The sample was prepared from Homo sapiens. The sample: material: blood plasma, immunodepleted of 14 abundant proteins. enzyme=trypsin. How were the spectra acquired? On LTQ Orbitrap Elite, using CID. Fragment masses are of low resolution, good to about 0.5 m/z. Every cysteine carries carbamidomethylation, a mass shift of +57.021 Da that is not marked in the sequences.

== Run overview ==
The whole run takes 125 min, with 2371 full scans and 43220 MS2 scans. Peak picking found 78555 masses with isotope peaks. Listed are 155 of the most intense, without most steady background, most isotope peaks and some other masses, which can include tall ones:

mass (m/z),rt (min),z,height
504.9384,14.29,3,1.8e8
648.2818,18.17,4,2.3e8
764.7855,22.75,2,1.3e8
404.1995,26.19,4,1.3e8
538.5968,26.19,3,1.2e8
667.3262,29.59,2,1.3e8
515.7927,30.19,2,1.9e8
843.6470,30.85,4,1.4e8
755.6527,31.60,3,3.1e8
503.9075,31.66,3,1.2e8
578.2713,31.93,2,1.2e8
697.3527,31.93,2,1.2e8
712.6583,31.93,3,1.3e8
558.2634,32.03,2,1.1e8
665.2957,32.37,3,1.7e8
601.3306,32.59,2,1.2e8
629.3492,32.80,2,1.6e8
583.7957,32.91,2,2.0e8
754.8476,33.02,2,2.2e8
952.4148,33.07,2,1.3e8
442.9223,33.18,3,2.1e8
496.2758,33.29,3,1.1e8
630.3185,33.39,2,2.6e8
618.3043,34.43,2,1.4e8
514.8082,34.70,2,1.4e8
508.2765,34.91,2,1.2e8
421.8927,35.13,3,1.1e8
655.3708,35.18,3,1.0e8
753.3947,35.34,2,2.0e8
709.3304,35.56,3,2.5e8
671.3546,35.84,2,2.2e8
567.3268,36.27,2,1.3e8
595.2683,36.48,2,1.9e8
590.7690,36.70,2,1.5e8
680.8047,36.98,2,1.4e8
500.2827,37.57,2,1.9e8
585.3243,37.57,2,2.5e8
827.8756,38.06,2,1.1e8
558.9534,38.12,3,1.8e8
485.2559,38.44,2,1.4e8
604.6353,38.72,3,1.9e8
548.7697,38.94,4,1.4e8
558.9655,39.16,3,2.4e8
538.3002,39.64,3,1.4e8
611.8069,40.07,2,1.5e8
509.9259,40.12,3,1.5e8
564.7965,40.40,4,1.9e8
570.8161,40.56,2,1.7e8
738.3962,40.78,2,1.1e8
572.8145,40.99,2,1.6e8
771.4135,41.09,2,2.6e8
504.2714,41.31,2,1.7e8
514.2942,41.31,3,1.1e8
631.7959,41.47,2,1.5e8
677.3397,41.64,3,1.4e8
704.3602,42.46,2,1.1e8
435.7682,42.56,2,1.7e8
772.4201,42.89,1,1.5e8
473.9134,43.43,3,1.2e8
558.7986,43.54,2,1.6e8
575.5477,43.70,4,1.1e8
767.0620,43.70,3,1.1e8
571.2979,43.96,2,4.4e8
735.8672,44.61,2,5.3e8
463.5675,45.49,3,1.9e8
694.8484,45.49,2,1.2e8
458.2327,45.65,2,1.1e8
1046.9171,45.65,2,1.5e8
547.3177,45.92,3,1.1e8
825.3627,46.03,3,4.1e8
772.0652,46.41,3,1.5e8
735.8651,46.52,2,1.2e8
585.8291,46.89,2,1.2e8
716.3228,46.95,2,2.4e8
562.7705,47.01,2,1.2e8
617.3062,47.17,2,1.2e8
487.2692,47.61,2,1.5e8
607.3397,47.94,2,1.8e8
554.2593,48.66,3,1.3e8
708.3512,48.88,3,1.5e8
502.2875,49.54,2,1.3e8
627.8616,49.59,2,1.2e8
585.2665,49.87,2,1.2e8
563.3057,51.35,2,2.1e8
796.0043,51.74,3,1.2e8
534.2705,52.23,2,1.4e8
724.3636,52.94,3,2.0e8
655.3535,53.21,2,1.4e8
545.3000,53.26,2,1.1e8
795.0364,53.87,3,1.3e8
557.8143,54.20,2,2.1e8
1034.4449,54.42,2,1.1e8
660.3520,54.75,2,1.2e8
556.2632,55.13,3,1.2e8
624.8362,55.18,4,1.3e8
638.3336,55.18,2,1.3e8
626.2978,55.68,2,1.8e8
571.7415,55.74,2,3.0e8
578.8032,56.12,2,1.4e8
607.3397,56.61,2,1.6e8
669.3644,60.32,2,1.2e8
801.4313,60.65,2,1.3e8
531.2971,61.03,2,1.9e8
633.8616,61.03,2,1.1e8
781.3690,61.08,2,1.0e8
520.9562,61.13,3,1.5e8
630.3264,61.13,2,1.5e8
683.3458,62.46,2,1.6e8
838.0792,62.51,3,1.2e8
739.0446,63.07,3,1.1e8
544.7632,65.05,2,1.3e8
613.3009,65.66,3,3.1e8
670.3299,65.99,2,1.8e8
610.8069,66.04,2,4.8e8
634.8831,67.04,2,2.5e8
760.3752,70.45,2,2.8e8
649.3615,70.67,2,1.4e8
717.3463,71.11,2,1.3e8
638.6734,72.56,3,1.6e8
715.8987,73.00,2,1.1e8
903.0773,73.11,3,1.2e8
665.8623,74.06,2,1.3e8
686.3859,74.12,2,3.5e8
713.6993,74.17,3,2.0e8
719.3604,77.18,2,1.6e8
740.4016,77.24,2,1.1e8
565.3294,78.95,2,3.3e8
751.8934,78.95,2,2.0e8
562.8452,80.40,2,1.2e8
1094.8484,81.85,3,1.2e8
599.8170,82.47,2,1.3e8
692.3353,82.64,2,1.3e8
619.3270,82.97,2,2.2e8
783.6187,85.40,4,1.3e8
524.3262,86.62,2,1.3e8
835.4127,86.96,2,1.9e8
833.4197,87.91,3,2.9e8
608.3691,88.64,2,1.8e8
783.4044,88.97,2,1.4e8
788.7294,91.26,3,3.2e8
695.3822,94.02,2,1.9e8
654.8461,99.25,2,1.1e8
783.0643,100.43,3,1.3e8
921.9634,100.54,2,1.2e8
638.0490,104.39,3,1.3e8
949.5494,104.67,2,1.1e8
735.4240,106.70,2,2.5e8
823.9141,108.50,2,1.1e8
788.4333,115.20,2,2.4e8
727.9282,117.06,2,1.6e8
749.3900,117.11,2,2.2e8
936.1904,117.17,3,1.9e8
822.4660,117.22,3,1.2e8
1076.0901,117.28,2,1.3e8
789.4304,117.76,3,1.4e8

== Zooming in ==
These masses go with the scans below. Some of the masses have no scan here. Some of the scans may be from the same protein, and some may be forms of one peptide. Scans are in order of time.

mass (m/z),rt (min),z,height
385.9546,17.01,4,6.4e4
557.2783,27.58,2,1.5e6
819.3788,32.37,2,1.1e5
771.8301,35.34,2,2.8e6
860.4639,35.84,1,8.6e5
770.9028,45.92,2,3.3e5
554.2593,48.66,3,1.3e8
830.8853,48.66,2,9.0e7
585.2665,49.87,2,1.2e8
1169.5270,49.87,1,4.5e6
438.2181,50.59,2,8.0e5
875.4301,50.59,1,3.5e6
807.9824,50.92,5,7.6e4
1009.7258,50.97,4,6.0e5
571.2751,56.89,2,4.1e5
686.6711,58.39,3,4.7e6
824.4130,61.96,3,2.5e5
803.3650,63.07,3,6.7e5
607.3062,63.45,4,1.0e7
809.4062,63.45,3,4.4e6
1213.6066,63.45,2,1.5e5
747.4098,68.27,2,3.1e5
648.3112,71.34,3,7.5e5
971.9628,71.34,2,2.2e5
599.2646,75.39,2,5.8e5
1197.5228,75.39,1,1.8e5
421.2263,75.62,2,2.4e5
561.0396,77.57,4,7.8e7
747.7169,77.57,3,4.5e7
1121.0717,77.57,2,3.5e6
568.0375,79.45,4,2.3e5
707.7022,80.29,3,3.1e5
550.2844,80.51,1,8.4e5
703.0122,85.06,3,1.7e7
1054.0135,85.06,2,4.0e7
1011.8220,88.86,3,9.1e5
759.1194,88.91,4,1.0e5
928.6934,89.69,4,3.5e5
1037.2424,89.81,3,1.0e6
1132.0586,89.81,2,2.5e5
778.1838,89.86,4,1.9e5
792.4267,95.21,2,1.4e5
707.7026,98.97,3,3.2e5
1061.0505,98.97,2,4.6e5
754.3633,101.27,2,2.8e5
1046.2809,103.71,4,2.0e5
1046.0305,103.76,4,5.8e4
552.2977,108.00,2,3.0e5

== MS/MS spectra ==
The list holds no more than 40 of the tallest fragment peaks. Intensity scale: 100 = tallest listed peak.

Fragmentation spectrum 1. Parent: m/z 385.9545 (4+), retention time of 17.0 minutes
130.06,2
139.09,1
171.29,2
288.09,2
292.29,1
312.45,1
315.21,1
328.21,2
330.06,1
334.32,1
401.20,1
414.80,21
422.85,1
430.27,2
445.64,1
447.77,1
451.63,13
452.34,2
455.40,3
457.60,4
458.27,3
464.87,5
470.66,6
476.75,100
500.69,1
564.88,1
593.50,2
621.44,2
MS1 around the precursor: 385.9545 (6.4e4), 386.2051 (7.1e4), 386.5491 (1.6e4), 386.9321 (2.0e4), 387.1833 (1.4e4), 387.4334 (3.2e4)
Assignments:
476.75: b8++
458.27: y4-H2O
Peptide matches:
#1 EETVAKMYISELK - toss-up
Protein: Microtubule-actin cross-linking factor 1, isoforms 1/2/3/4/5 (MACF1, Q9UPN3), if the peptide is right

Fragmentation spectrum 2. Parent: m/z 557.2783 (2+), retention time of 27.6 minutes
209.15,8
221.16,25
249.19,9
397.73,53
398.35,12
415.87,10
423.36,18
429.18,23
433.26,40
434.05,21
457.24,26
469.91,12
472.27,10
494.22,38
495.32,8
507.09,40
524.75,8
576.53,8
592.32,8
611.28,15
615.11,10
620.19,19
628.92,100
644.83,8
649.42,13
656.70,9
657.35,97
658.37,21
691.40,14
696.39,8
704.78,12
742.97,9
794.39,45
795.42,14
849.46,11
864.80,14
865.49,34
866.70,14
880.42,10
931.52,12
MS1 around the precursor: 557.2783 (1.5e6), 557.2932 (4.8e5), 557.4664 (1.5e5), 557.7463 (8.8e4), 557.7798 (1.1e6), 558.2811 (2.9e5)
Assignments:
423.36: y3
494.22: y4
657.35: y5
794.39: y6
397.73: y6++
865.49: y7
433.26: y7++
507.09: y8++
249.19: b2
457.24: b4
620.19: b5
691.40: b6
221.16: a2
592.32: a5
495.32: y4 M+1
658.37: y5 M+1
795.42: y6 M+1
Peptide matches:
#1 TFAHYATFR - near certain
Protein: Ficolin-3 (FCN3, O75636)

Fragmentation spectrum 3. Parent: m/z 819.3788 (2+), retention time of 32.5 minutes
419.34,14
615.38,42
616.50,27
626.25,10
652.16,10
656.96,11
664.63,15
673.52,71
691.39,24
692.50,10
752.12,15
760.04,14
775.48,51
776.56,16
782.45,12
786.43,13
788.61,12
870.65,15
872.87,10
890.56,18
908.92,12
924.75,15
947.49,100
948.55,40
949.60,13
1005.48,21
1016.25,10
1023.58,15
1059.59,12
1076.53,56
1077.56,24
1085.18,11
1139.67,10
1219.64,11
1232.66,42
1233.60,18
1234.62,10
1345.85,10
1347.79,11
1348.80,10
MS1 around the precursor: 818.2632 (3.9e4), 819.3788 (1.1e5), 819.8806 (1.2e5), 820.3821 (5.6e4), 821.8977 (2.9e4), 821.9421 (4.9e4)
Assignments:
419.34: y4
615.38: y6
775.48: y7
890.56: y8
947.49: y9
1076.53: y10
1232.66: y11
1345.85: y12
673.52: y12++
691.39: b5
1023.58: b8
1219.64: b10
1347.79: b11
1005.48: b8-H2O
692.50: b5 M+1
776.56: y7 M+1
948.55: y9 M+1
1077.56: y10 M+1
1233.60: y11 M+1
1348.80: b11 M+1
Peptide matches:
#1 YEIK(fo)EGDCPVQSGK - very likely
Protein: Kininogen-1 (KNG1, P01042)

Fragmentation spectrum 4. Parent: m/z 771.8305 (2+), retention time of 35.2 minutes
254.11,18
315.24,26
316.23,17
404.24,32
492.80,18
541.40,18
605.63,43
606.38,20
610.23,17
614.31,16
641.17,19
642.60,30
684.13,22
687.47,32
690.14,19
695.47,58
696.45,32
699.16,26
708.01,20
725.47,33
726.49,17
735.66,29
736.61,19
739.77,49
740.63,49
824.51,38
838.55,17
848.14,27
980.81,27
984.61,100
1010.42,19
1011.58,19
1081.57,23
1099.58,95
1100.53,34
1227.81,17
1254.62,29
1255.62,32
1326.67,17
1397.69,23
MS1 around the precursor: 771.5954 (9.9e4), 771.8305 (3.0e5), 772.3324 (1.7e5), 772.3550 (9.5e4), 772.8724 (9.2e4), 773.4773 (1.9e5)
Assignments:
404.24: y4
695.47: y6
824.51: y7
984.61: y8
492.80: y8++
1099.58: y9
1227.81: y10
614.31: y10++
848.14: b6
1011.58: b7
1254.62: b9
1081.57: y9-H2O
541.40: b4-H2O or y9-H2O++
696.45: y6 M+1
1100.53: y9 M+1
Peptide matches:
#1 (fo)-TWQDCEYKDAAK - toss-up
#2 T(fo)WQDCEYKDAAK - long shot
Too few site-determining ions to place the modification firmly.
Protein: Kininogen-1 (KNG1, P01042), if the peptide is right

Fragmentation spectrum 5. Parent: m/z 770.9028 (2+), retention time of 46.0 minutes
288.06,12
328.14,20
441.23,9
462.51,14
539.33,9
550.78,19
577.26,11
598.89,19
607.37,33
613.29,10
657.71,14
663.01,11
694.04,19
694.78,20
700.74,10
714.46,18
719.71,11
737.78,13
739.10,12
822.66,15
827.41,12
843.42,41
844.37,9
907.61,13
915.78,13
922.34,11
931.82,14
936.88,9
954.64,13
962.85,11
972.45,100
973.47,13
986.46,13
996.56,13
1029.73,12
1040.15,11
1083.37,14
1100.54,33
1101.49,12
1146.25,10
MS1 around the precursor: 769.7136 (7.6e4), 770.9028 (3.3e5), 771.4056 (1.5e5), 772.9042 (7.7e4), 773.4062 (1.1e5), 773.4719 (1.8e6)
Assignments:
288.06: y2
613.29: y5
714.46: y6
843.42: y7
972.45: y8
1100.54: y9
550.78: y9++
607.37: y10++
328.14: b3
441.23: b4
827.41: b7
844.37: y7 M+1
973.47: y8 M+1
1101.49: y9 M+1
Peptide matches:
#1 (fo)-IGEIKEETTSHLR - very likely
Protein: a variant or close relative of Kininogen-1 (KNG1, P01042)

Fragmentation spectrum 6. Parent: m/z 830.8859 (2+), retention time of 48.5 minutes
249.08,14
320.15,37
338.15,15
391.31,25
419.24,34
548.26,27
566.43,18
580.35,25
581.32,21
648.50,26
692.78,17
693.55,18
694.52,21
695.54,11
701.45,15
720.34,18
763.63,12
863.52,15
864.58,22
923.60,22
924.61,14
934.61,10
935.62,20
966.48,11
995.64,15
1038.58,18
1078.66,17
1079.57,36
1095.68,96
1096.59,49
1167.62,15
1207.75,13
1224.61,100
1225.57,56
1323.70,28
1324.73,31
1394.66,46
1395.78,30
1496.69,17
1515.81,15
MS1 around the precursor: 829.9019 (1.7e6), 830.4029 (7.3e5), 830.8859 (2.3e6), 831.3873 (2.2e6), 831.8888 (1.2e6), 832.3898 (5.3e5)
Assignments:
648.50: y5
763.63: y6
923.60: y7
1038.58: y8
1095.68: y9
1224.61: y10
1323.70: y11
1394.66: y12
338.15: b3
566.43: b5
701.45: b12++
1078.66: y9-NH3
249.08: b2-H2O
320.15: b3-H2O
419.24: b4-H2O
720.34: b7-H2O
1496.69: b13-H2O
548.26: b5-H2O or y9++
924.61: y7 M+1
1096.59: y9 M+1
1225.57: y10 M+1
1395.78: y12 M+1
Peptide matches:
#1 EHAVEGDCDFQLLK - near certain
Protein: Alpha-2-HS-glycoprotein (AHSG, P02765)

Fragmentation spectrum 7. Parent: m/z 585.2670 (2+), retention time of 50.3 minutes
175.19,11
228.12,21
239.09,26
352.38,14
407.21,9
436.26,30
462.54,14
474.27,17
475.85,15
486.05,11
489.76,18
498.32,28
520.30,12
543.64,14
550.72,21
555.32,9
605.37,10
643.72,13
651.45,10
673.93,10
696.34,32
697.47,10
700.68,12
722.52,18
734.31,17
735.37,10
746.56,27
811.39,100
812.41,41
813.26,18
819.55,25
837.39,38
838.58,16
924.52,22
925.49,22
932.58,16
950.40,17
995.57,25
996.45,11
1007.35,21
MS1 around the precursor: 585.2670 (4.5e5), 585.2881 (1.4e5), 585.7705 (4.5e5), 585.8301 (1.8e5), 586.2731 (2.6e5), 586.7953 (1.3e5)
Assignments:
436.26: y3
696.34: y5
811.39: y6
924.52: y7
995.57: y8
498.32: y8++
474.27: b5
605.37: b6
734.31: b7
228.12: b3-H2O
175.19: y1 or b2
697.47: y5 M+1
735.37: b7 M+1
812.41: y6 M+1
996.45: y8 M+1
Peptide matches:
#1 SSALDMENFR - near certain
Protein: Inter-alpha-trypsin inhibitor heavy chain H2 (ITIH2, P19823)

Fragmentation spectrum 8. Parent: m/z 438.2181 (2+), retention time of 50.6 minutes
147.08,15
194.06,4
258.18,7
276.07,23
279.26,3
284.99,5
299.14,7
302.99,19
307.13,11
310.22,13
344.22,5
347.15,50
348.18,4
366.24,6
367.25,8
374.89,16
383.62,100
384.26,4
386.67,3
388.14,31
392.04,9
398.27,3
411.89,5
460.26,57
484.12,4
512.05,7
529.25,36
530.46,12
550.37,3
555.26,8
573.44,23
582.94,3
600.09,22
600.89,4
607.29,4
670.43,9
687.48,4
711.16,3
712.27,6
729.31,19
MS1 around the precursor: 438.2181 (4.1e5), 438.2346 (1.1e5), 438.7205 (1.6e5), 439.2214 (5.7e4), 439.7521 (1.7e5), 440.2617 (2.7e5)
Assignments:
147.08: y1
276.07: y2
347.15: y3
460.26: y4
573.44: y5
687.48: y6
344.22: y6++
302.99: b2
529.25: b4
729.31: b6
258.18: y2-H2O
555.26: y5-H2O
670.43: y6-NH3
284.99: b2-H2O
712.27: b6-NH3
388.14: a3
Peptide matches:
#1 (fo)-CNLLAEK - very likely
Protein: Alpha-2-HS-glycoprotein (AHSG, P02765)

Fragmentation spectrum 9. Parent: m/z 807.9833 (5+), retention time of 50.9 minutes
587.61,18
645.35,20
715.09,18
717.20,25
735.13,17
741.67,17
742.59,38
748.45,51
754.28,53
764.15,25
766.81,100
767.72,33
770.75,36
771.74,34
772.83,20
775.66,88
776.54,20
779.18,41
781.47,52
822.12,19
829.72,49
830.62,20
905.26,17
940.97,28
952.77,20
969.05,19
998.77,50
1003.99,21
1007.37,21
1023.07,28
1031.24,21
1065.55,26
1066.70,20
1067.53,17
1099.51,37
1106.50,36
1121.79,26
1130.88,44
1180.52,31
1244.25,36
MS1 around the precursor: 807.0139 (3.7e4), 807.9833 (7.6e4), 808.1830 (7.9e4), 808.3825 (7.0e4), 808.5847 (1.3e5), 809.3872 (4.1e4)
Assignments:
645.35: y5
742.59: y6
775.66: y14++
1023.07: b19++
1130.88: b21++
754.28: b21+++
1180.52: b22++
1244.25: b23++
829.72: b23+++
998.77: b28+++
Peptide matches:
#1 SLPMDHPDSSQHGPPFEGQSQVQPPPSQEATPLQQEK - very likely
Protein: Extracellular matrix protein 1 (ECM1, Q16610)

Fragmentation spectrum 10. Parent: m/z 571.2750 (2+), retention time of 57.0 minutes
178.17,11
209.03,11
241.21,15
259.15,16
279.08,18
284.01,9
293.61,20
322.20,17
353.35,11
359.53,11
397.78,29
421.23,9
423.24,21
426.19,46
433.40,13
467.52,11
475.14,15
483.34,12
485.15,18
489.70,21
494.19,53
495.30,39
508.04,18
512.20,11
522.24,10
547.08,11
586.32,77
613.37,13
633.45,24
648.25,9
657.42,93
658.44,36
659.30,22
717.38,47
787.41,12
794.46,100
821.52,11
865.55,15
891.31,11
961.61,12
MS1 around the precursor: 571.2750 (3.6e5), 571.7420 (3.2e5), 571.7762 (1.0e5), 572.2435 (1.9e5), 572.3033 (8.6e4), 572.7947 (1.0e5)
Against scan 2, the neutral mass is about 27.99 Da heavier. Recurring here: scan 2's y3, y4, y5, y6, y6++, y7 and y7++. Moved by the same mass: scan 2's b4 to 485.15, b5 to 648.25.
Assignments:
322.20: y2
423.24: y3
494.19: y4
657.42: y5
794.46: y6
397.78: y6++
865.55: y7
433.40: y7++
485.15: b4
648.25: b5
259.15: b2-H2O
658.44: y5 M+1
Peptide matches:
#1 (fo)-TFAHYATFR - very likely
Protein: Ficolin-3 (FCN3, O75636)

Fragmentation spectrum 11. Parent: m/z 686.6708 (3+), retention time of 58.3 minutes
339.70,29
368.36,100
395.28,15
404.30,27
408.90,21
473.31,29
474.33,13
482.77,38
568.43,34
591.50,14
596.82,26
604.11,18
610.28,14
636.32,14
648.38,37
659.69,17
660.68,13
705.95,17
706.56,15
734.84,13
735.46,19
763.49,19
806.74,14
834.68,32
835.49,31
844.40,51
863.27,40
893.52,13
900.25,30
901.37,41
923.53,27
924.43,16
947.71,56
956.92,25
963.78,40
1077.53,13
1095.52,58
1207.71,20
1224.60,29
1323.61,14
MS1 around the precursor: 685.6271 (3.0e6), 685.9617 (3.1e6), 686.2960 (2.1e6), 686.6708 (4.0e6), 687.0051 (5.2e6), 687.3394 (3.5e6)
Assignments: none made
Peptide matches: not identified

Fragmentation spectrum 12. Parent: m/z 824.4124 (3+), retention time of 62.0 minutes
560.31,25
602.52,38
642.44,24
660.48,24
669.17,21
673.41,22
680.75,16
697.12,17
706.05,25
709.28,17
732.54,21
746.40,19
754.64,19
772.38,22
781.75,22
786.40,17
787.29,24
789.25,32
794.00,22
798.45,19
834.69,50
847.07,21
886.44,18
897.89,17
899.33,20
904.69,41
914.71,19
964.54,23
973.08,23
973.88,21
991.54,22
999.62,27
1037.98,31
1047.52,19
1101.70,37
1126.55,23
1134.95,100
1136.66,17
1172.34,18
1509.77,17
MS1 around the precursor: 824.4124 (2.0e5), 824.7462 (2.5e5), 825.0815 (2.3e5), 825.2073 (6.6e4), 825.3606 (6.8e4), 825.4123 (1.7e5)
Assignments:
560.31: y5
673.41: y6
786.40: y7
914.71: y8
669.17: y11++
904.69: y16++
973.08: y17++
1037.98: y18++
1101.70: y19++
706.05: b12++
680.75: b17+++
1134.95: b19++
834.69: b14-H2O++ or b7
Peptide matches:
#1 (fo)-QLKEHAVEGDCDFQLLKLDGK - likely
Protein: Alpha-2-HS-glycoprotein (AHSG, P02765), if the peptide is right

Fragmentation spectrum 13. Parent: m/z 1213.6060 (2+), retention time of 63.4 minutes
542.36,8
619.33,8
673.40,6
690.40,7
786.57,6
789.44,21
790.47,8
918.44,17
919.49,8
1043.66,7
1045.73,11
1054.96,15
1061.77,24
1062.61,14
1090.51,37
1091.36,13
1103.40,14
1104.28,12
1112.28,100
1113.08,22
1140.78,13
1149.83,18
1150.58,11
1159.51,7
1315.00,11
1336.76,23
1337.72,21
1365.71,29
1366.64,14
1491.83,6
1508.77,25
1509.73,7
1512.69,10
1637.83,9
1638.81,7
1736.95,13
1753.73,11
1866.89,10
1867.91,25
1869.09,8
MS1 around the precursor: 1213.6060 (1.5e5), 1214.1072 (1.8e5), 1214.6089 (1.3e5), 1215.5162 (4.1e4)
Assignments:
786.57: y7
1061.77: y9
1336.76: y11
1508.77: y13
1637.83: y14
1736.95: y15
619.33: b5
690.40: b6
789.44: b7
918.44: b8
1090.51: b10
1365.71: b12
1512.69: b13
1753.73: b15
1866.89: b16
1112.28: b19++
1140.78: b20++
542.36: y5-H2O
1043.66: y9-H2O
1159.51: y10-NH3
1491.83: y13-NH3
790.47: b7 M+1
919.49: b8 M+1
1062.61: y9 M+1
1091.36: b10 M+1
1337.72: y11 M+1
1366.64: b12 M+1
1509.73: y13 M+1
1638.81: y14 M+1
Peptide matches:
#1 (pyro)-QLKEHAVEGDCDFQLLKLDGK - near certain
Protein: Alpha-2-HS-glycoprotein (AHSG, P02765)

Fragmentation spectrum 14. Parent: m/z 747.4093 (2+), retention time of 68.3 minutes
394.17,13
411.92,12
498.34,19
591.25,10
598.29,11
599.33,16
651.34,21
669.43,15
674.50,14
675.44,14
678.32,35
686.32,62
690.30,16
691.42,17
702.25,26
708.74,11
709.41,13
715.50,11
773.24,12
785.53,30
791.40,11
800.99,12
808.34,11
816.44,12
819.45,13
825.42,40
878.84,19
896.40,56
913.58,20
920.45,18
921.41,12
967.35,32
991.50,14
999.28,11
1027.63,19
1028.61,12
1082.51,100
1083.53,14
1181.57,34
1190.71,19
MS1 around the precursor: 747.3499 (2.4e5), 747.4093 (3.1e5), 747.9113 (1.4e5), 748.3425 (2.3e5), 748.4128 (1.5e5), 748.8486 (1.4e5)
Assignments:
498.34: y4
599.33: y5
686.32: y6
785.53: y7
913.58: y8
1027.63: y9
1190.71: y10
709.41: b5
808.34: b6
691.42: b5-H2O
791.40: b6-NH3
669.43: y6-NH3 or y11++
1028.61: y9 M+1
Peptide matches:
#1 (fo)-KFYNQVSTPLLR - likely
#2 K(fo)FYNQVSTPLLR - long shot
Too few site-determining ions to place the modification firmly.
Protein: Inter-alpha-trypsin inhibitor heavy chain H2 (ITIH2, P19823)

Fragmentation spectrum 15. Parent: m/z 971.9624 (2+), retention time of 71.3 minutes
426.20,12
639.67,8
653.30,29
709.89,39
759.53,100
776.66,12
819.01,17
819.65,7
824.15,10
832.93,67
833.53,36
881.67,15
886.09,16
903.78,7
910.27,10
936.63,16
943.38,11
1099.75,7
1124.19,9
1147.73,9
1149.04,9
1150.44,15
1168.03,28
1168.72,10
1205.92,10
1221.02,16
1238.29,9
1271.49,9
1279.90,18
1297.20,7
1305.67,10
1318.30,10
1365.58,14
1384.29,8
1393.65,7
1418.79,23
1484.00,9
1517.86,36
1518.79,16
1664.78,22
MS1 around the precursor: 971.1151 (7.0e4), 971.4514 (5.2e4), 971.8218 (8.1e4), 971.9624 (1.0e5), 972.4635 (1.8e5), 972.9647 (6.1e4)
Assignments:
426.20: y3
903.78: y7
936.63: y15++
1168.72: b10
1305.67: b11
653.30: b11++
1418.79: b12
709.89: b12++
1517.86: b13
759.53: b13++
1664.78: b14
832.93: b14++
881.67: b15++
1150.44: b10-H2O
1518.79: b13 M+1
Peptide matches:
#1 AYISMHSYSQHIVFPY - near certain
Protein: Carboxypeptidase B2 (CPB2, Q96IY4)

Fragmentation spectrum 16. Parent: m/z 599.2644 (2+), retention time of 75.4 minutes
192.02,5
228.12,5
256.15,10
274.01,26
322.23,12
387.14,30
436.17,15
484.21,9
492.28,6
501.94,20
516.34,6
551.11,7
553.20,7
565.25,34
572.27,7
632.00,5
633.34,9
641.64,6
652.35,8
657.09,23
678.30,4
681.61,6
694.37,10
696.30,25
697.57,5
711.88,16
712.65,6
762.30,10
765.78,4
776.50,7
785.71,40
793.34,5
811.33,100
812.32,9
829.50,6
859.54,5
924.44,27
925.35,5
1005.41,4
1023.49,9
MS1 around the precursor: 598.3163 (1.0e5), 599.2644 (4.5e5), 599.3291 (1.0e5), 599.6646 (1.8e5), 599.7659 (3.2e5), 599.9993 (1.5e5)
Against scan 7, this peptide measures about 27.99 Da heavier. The peaks in common include that scan's y3, y5, y6 and y7. Moved by the same mass: that scan's b6 to 633.34, b7 to 762.30.
Assignments:
322.23: y2
436.17: y3
565.25: y4
696.30: y5
811.33: y6
924.44: y7
274.01: b3
387.14: b4
633.34: b6
762.30: b7
1023.49: b9
678.30: y5-H2O
793.34: y6-H2O
256.15: b3-H2O
484.21: b5-H2O
1005.41: b9-H2O
812.32: y6 M+1
925.35: y7 M+1
Peptide matches:
#1 (fo)-SSALDMENFR - very likely
Protein: Inter-alpha-trypsin inhibitor heavy chain H2 (ITIH2, P19823)

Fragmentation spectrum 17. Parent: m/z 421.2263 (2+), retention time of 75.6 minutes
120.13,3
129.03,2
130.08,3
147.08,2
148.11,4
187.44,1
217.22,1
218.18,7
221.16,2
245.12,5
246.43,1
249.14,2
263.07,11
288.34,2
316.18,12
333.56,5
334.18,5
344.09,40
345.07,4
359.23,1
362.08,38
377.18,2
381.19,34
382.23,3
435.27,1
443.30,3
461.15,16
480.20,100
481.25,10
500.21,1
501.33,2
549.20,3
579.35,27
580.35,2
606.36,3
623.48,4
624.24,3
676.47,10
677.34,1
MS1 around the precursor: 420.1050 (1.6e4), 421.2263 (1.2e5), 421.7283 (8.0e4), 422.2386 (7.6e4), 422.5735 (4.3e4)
Assignments:
147.08: y1
218.18: y2
381.19: y3
480.20: y4
579.35: y5
333.56: y6++
263.07: b2
362.08: b3
461.15: b4
624.24: b5
130.08: y1-NH3
245.12: b2-H2O
344.09: b3-H2O
443.30: b4-H2O
606.36: b5-H2O
148.11: a1
334.18: a3
120.13: immonium F
382.23: y3 M+1
481.25: y4 M+1
580.35: y5 M+1
Peptide matches:
#1 (fo)-FSVVYAK - likely
#2 FS(fo)VVYAK - long shot
Too few site-determining ions to place the modification firmly.
Protein: Alpha-2-HS-glycoprotein (AHSG, P02765)

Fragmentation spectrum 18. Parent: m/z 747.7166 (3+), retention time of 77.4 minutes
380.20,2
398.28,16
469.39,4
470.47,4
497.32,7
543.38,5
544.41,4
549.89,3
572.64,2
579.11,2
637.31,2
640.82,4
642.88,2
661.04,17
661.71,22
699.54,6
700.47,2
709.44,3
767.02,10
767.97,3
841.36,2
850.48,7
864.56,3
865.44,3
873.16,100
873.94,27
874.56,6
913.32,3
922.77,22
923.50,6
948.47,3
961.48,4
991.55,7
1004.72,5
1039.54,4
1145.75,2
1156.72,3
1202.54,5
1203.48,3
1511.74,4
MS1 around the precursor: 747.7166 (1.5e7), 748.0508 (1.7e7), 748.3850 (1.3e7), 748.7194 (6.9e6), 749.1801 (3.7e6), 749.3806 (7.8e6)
Assignments:
543.38: y5
699.54: y7
961.48: y9
549.89: y10++
642.88: y12++
767.02: y14++
873.16: y16++
922.77: y17++
661.04: y18+++
398.28: b3
497.32: b4
709.44: b6
640.82: b11++
1004.72: b18++
380.20: b3-H2O
469.39: a4
700.47: y7 M+1
Peptide matches:
#1 FLHVPDTFEGHFDGVPVISK - very likely
Protein: Inter-alpha-trypsin inhibitor heavy chain H2 (ITIH2, P19823)

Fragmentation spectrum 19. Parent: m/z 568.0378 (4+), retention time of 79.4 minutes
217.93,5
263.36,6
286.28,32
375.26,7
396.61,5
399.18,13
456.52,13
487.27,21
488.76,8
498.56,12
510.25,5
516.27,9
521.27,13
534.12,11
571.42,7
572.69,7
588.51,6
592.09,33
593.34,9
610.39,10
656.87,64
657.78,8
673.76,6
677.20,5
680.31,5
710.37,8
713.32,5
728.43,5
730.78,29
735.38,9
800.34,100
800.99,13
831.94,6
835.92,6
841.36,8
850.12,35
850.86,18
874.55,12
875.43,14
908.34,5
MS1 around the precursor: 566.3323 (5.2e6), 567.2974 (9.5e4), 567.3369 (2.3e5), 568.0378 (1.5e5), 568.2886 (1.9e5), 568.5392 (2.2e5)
Assignments:
375.26: y3
571.42: y5
286.28: y5++
656.87: y12++
730.78: y13++
487.27: y13+++
521.27: y14+++
800.34: b14++
534.12: b14+++
850.12: b15++
710.37: y7-NH3
592.09: y11++ or y16+++
Peptide matches:
#1 FLHVPDTFEGHFDGVPVIS(fo)K - long shot
Protein: Inter-alpha-trypsin inhibitor heavy chain H2 (ITIH2, P19823), if the peptide is right

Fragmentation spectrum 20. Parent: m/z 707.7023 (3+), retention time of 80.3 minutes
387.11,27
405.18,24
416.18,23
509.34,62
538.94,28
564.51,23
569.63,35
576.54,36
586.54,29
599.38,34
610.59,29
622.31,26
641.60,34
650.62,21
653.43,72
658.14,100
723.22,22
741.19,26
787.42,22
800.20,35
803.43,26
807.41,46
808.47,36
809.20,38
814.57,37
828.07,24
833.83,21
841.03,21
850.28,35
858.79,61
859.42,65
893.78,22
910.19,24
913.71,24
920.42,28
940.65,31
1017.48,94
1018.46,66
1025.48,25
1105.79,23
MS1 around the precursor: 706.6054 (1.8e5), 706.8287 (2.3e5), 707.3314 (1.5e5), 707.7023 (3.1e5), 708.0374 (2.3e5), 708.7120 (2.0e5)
Assignments:
807.41: y7
920.42: y8
1017.48: y9
509.34: y9++
653.43: y11++
859.42: y15++
940.65: y16++
405.18: b3
658.14: b11++
387.11: b3-H2O
913.71: b16-H2O++
1018.46: y9 M+1
Peptide matches:
#1 KIYPTVNCQPLGMIS(fo)LMK - long shot
Protein: Kininogen-1 (KNG1, P01042), if the peptide is right

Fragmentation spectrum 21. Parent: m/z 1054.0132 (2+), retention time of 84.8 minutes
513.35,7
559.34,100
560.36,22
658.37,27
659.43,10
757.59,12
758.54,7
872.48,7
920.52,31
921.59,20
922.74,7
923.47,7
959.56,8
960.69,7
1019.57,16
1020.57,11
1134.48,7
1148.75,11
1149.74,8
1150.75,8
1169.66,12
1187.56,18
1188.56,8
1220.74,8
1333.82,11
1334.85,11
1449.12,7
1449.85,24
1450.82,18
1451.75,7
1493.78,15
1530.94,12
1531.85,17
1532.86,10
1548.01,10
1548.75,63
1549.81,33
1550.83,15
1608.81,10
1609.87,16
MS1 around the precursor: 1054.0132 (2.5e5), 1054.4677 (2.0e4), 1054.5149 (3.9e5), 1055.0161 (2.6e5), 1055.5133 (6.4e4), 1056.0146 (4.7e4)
Assignments:
559.34: y4
658.37: y5
757.59: y6
920.52: y7
1019.57: y8
1148.75: y9
1333.82: y11
1493.78: y12
1608.81: y13
959.56: b9
1187.56: b11
1449.85: b13
1548.75: b14
1169.66: b11-H2O
1531.85: b14-NH3
560.36: y4 M+1
659.43: y5 M+1
758.54: y6 M+1
921.59: y7 M+1
1020.57: y8 M+1
1149.74: y9 M+1
1188.56: b11 M+1
1334.85: y11 M+1
1450.82: b13 M+1
1532.86: b14-NH3 M+1
1549.81: b14 M+1
Peptide matches:
#1 LGQSLDCNAEVYVVPWEK - near certain
Protein: Kininogen-1 (KNG1, P01042)

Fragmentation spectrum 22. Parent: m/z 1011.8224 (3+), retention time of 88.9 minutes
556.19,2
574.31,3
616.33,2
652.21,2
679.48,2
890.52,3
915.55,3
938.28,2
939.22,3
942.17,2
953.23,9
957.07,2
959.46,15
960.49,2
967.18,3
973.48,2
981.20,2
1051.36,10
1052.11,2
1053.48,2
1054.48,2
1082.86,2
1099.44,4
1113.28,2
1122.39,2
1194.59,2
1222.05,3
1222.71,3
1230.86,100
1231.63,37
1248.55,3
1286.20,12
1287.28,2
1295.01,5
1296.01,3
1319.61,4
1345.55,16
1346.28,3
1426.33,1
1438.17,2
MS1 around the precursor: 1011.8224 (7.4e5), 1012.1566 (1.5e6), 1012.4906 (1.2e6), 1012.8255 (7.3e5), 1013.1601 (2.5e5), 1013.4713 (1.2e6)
Assignments:
890.52: y8
1053.48: y9
1051.36: y18++
1230.86: y21++
574.31: b5
953.23: y24-H2O+++
1113.28: b19-H2O++
959.46: y16++ or y24+++
1345.55: y23++ or b23++
Peptide matches:
#1 GTWTQPFDLASTREENFYVDETTVVK - very likely
Protein: Corticosteroid-binding globulin (SERPINA6, P08185)

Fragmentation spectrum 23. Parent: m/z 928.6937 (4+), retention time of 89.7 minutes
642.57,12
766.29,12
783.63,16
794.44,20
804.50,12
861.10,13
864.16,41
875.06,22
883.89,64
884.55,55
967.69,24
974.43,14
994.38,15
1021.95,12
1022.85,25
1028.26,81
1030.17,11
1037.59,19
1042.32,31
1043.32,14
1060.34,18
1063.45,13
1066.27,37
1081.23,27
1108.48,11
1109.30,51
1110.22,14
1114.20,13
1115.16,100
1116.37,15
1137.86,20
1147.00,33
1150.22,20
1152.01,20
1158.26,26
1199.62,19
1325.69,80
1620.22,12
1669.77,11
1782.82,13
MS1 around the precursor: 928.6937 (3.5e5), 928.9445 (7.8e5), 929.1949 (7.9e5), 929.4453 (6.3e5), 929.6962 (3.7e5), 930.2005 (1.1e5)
Assignments: none made
Peptide matches: unassigned

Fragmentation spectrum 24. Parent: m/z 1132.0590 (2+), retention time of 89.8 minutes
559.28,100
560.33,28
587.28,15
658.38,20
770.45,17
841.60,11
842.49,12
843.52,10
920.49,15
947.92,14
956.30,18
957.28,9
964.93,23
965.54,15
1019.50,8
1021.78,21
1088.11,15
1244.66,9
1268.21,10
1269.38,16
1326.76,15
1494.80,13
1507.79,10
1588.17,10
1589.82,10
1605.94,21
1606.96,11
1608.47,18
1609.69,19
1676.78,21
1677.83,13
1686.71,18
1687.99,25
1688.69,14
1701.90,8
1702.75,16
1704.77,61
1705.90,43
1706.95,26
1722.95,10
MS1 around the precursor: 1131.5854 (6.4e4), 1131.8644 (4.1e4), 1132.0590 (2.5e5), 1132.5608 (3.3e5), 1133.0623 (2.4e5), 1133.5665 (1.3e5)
Assignments:
559.28: y4
658.38: y5
920.49: y7
1019.50: y8
770.45: b7
1244.66: b11
1704.77: b15
560.33: y4 M+1
1705.90: b15 M+1
Peptide matches:
#1 K(fo)LGQSLDCNAEVYVVPWEK - long shot
#2 (fo)-KLGQSLDCNAEVYVVPWEK - long shot
Too few site-determining ions to place the modification firmly.
Protein: Kininogen-1 (KNG1, P01042), if the peptide is right

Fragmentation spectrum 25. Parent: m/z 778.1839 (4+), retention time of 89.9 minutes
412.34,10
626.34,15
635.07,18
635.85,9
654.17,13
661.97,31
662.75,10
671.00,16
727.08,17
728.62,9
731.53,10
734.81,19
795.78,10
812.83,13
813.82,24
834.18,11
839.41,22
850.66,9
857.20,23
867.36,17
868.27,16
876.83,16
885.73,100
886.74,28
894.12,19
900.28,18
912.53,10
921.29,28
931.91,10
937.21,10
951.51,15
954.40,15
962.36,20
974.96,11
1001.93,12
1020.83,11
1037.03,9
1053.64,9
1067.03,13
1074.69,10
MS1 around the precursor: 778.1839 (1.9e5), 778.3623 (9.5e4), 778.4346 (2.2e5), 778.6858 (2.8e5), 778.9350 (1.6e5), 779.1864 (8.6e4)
Assignments:
813.82: y15++
857.20: y16++
885.73: y17++
921.29: y18++
412.34: b4
954.40: b9
1053.64: b10
Peptide matches:
#1 AVLQLNEEGVDTAGSTGVTLNLTSKPIILR - very likely
Protein: Corticosteroid-binding globulin (SERPINA6, P08185)

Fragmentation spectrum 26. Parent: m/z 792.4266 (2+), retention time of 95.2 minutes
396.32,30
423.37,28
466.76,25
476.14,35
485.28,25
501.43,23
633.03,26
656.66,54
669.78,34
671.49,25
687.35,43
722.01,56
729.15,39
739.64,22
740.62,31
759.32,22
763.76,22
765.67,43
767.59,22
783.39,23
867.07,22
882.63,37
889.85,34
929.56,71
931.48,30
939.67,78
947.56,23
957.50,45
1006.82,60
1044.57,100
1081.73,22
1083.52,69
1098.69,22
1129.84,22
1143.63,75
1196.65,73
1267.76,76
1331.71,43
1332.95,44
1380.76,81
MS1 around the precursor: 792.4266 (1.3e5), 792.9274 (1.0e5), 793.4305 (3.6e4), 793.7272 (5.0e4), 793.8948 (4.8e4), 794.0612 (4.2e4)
Assignments:
501.43: y5
929.56: y8
1044.57: y9
1143.63: y10
722.01: y13++
1083.52: b9
1196.65: b10
1267.76: b11
1380.76: b12
423.37: b4-H2O
783.39: precursor-H2O++
Peptide matches:
#1 (fo)-LLGEVDHYQLALGK - very likely
Protein: Ficolin-3 (FCN3, O75636)

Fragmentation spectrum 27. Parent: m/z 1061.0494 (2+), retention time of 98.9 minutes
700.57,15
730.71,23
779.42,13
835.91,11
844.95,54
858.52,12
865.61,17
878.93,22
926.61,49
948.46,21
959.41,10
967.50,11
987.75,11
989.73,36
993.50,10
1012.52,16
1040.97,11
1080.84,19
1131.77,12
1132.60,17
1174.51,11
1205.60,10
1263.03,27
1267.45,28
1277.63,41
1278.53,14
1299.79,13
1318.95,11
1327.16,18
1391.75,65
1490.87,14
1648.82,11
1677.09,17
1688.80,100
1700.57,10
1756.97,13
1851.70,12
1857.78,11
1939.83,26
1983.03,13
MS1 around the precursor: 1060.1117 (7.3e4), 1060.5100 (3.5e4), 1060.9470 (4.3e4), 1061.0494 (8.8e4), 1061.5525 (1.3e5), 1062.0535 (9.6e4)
Assignments:
779.42: y7
989.73: y9
1277.63: y11
1391.75: y12
1490.87: y13
1688.80: y15
844.95: y15++
926.61: y16++
730.71: b6
1132.60: b9
700.57: b12++
1278.53: y11 M+1
Peptide matches:
#1 (fo)-KIYPTVNCQPLGMISLMK - very likely
Protein: Kininogen-1 (KNG1, P01042)

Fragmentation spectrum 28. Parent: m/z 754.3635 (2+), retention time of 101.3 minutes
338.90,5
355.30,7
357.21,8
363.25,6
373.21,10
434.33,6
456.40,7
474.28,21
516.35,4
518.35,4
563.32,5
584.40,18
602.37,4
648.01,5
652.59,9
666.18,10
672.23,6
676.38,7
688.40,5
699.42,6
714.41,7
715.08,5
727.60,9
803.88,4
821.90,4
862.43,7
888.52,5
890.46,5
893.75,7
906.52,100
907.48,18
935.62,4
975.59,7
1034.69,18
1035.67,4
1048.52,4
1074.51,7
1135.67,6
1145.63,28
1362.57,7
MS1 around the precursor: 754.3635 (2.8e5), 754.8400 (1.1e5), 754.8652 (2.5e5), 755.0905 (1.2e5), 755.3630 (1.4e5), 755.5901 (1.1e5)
Assignments:
363.25: y3
434.33: y4
906.52: y8
1034.69: y9
1135.67: y10
373.21: b3
474.28: b4
602.37: b5
699.42: b6
1074.51: b9
1145.63: b10
888.52: y8-H2O
652.59: y11-H2O++
355.30: b3-H2O
456.40: b4-H2O
584.40: b5-H2O
907.48: y8 M+1
1035.67: y9 M+1
Peptide matches:
#1 (fo)-GTWTQPFDLASTR - very likely
Protein: Corticosteroid-binding globulin (SERPINA6, P08185)

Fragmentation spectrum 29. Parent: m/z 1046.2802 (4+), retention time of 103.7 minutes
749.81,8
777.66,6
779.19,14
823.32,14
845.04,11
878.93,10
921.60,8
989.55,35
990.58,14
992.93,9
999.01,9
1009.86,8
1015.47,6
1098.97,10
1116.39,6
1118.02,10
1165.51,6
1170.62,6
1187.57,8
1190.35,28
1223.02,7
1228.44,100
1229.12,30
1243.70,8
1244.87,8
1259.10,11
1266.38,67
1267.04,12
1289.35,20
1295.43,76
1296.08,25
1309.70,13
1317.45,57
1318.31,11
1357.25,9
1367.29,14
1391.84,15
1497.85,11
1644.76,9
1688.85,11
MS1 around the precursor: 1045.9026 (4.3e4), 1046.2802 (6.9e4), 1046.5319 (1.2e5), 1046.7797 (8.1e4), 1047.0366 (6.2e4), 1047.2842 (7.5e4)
Assignments:
779.19: y7
989.55: y9
1391.84: y12
1688.85: y15
845.04: y15++
1317.45: y22++
1497.85: y25++
999.01: y25+++
1098.97: y28+++
1190.35: y30+++
1228.44: y31+++
1266.38: y32+++
1187.57: b11
1165.51: b20++
777.66: b20+++
1170.62: b11-NH3
1295.43: b22++ or y33+++
990.58: y9 M+1
Peptide matches:
#1 LGQSLDCNAEVYVVPWEKKIYPTVNCQPLGMISLMK isolated at M+1 - very likely
Protein: Kininogen-1 (KNG1, P01042)

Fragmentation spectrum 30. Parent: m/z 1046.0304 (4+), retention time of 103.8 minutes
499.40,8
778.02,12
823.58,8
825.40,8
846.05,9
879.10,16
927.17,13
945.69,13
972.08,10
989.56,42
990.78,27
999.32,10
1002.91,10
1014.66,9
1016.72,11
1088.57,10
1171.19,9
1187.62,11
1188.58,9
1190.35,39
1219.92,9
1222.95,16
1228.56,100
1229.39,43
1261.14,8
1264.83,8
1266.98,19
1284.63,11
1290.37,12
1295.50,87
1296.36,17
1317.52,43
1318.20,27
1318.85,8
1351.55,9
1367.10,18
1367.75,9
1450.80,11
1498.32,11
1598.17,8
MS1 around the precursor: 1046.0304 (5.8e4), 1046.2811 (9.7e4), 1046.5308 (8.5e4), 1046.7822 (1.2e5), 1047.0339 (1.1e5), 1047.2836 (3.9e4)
Assignments:
989.56: y9
1317.52: y22++
1367.10: y23++
1190.35: y30+++
1228.56: y31+++
499.40: b5
1088.57: b10
1187.62: b11
823.58: b15++
1188.58: b11 M+1
Peptide matches:
#1 LGQSLDCNAEVYVVPWEKKIYPTVNCQPLGMISLMK - very likely
Protein: Kininogen-1 (KNG1, P01042)

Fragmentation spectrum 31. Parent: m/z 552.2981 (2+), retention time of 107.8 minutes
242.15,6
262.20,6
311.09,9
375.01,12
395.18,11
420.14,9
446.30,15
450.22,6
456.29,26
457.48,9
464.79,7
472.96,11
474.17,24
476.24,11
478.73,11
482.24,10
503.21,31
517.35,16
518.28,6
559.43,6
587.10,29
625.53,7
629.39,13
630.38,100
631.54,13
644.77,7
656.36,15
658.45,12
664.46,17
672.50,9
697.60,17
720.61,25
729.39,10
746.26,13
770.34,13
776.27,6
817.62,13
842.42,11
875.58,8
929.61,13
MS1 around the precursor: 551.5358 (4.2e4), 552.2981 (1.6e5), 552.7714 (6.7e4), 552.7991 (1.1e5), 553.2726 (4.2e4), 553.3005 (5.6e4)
Assignments:
262.20: y2
446.30: y4
517.35: y5
630.38: y6
472.96: y9++
474.17: b4
587.10: b5
658.45: b6
842.42: b8
929.61: b9
456.29: b4-H2O
559.43: a5
375.01: b3 or y3
729.39: b7 or y7
457.48: b4-H2O M+1
518.28: y5 M+1
631.54: y6 M+1
Peptide matches:
#1 (fo)-MNTVIAALSR - very likely
Protein: Corticosteroid-binding globulin (SERPINA6, P08185)

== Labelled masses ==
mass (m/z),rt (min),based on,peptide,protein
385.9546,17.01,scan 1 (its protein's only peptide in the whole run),EETVAKMYISELK (uncertain),"MACF1, if the peptide is right (rests on one peptide)"
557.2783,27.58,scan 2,TFAHYATFR,FCN3
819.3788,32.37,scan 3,YEIK(fo)EGDCPVQSGK,KNG1
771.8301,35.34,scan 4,(fo)-TWQDCEYKDAAK (uncertain),"KNG1, if the peptide is right"
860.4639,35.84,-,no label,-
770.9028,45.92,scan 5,(fo)-IGEIKEETTSHLR,a variant or close relative of KNG1
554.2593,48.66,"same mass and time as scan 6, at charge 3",EHAVEGDCDFQLLK,AHSG
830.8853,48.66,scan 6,EHAVEGDCDFQLLK,AHSG
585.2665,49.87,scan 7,SSALDMENFR,ITIH2
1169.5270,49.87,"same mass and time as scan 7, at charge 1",SSALDMENFR,ITIH2
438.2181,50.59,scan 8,(fo)-CNLLAEK,AHSG
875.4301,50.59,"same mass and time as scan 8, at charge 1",(fo)-CNLLAEK,AHSG
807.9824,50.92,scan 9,SLPMDHPDSSQHGPPFEGQSQVQPPPSQEATPLQQEK,ECM1
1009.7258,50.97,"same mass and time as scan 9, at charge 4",SLPMDHPDSSQHGPPFEGQSQVQPPPSQEATPLQQEK,ECM1
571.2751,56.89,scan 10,(fo)-TFAHYATFR,FCN3
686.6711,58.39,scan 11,no label,-
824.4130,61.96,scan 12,(fo)-QLKEHAVEGDCDFQLLKLDGK (uncertain),"AHSG, if the peptide is right"
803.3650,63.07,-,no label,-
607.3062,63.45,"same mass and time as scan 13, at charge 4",(pyro)-QLKEHAVEGDCDFQLLKLDGK,AHSG
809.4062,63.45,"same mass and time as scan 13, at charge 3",(pyro)-QLKEHAVEGDCDFQLLKLDGK,AHSG
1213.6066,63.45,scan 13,(pyro)-QLKEHAVEGDCDFQLLKLDGK,AHSG
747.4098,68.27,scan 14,(fo)-KFYNQVSTPLLR (site uncertain),ITIH2
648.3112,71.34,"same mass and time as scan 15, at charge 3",AYISMHSYSQHIVFPY,CPB2
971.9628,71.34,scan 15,AYISMHSYSQHIVFPY,CPB2
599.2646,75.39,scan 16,(fo)-SSALDMENFR,ITIH2
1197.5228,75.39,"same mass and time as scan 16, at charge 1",(fo)-SSALDMENFR,ITIH2
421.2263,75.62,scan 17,(fo)-FSVVYAK (site uncertain),AHSG
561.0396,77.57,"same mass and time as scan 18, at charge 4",FLHVPDTFEGHFDGVPVISK,ITIH2
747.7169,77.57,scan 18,FLHVPDTFEGHFDGVPVISK,ITIH2
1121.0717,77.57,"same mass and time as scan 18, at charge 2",FLHVPDTFEGHFDGVPVISK,ITIH2
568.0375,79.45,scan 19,FLHVPDTFEGHFDGVPVIS(fo)K (only a guess),"ITIH2, if the peptide is right"
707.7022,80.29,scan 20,KIYPTVNCQPLGMIS(fo)LMK (only a guess),"KNG1, if the peptide is right"
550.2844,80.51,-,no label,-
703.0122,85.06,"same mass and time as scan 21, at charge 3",LGQSLDCNAEVYVVPWEK,KNG1
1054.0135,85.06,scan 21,LGQSLDCNAEVYVVPWEK,KNG1
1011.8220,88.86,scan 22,GTWTQPFDLASTREENFYVDETTVVK,SERPINA6
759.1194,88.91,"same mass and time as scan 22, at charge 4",GTWTQPFDLASTREENFYVDETTVVK,SERPINA6
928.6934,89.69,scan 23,no label,-
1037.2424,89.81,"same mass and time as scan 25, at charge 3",AVLQLNEEGVDTAGSTGVTLNLTSKPIILR,SERPINA6
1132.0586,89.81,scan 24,K(fo)LGQSLDCNAEVYVVPWEK (only a guess),"KNG1, if the peptide is right"
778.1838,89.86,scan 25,AVLQLNEEGVDTAGSTGVTLNLTSKPIILR,SERPINA6
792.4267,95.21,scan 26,(fo)-LLGEVDHYQLALGK,FCN3
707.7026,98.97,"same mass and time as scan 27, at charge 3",(fo)-KIYPTVNCQPLGMISLMK,KNG1
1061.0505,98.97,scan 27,(fo)-KIYPTVNCQPLGMISLMK,KNG1
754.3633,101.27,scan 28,(fo)-GTWTQPFDLASTR,SERPINA6
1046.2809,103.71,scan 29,LGQSLDCNAEVYVVPWEKKIYPTVNCQPLGMISLMK isolated at M+1,KNG1
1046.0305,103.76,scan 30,LGQSLDCNAEVYVVPWEKKIYPTVNCQPLGMISLMK,KNG1
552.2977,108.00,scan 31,(fo)-MNTVIAALSR,SERPINA6

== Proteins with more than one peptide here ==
- Scans 2, 10 and 26: 2 peptides of Ficolin-3 (FCN3, O75636). These scans cover residues 191-213 of its 299 residues.
- Scans 3, 5, 21, 27, 29 and 30: 5 peptides of Kininogen-1 (KNG1, P01042) or of its close relatives. Scans 4, 20 and 24 may belong here too.
- Scans 6, 8, 13 and 17: 4 peptides of Alpha-2-HS-glycoprotein (AHSG, P02765). These scans cover residues 104-131 and 219-225 of its 367 residues. Scan 12 may belong here too.
- Scans 7, 14, 16 and 18: 3 peptides of Inter-alpha-trypsin inhibitor heavy chain H2 (ITIH2, P19823). These scans cover residues 157-166, 223-242 and 488-499 of its 946 residues. Scan 19 may belong here too.
- Scans 22, 25, 28 and 31: 4 peptides of Corticosteroid-binding globulin (SERPINA6, P08185). These scans cover residues 205-230, 273-282 and 349-378 of its 405 residues.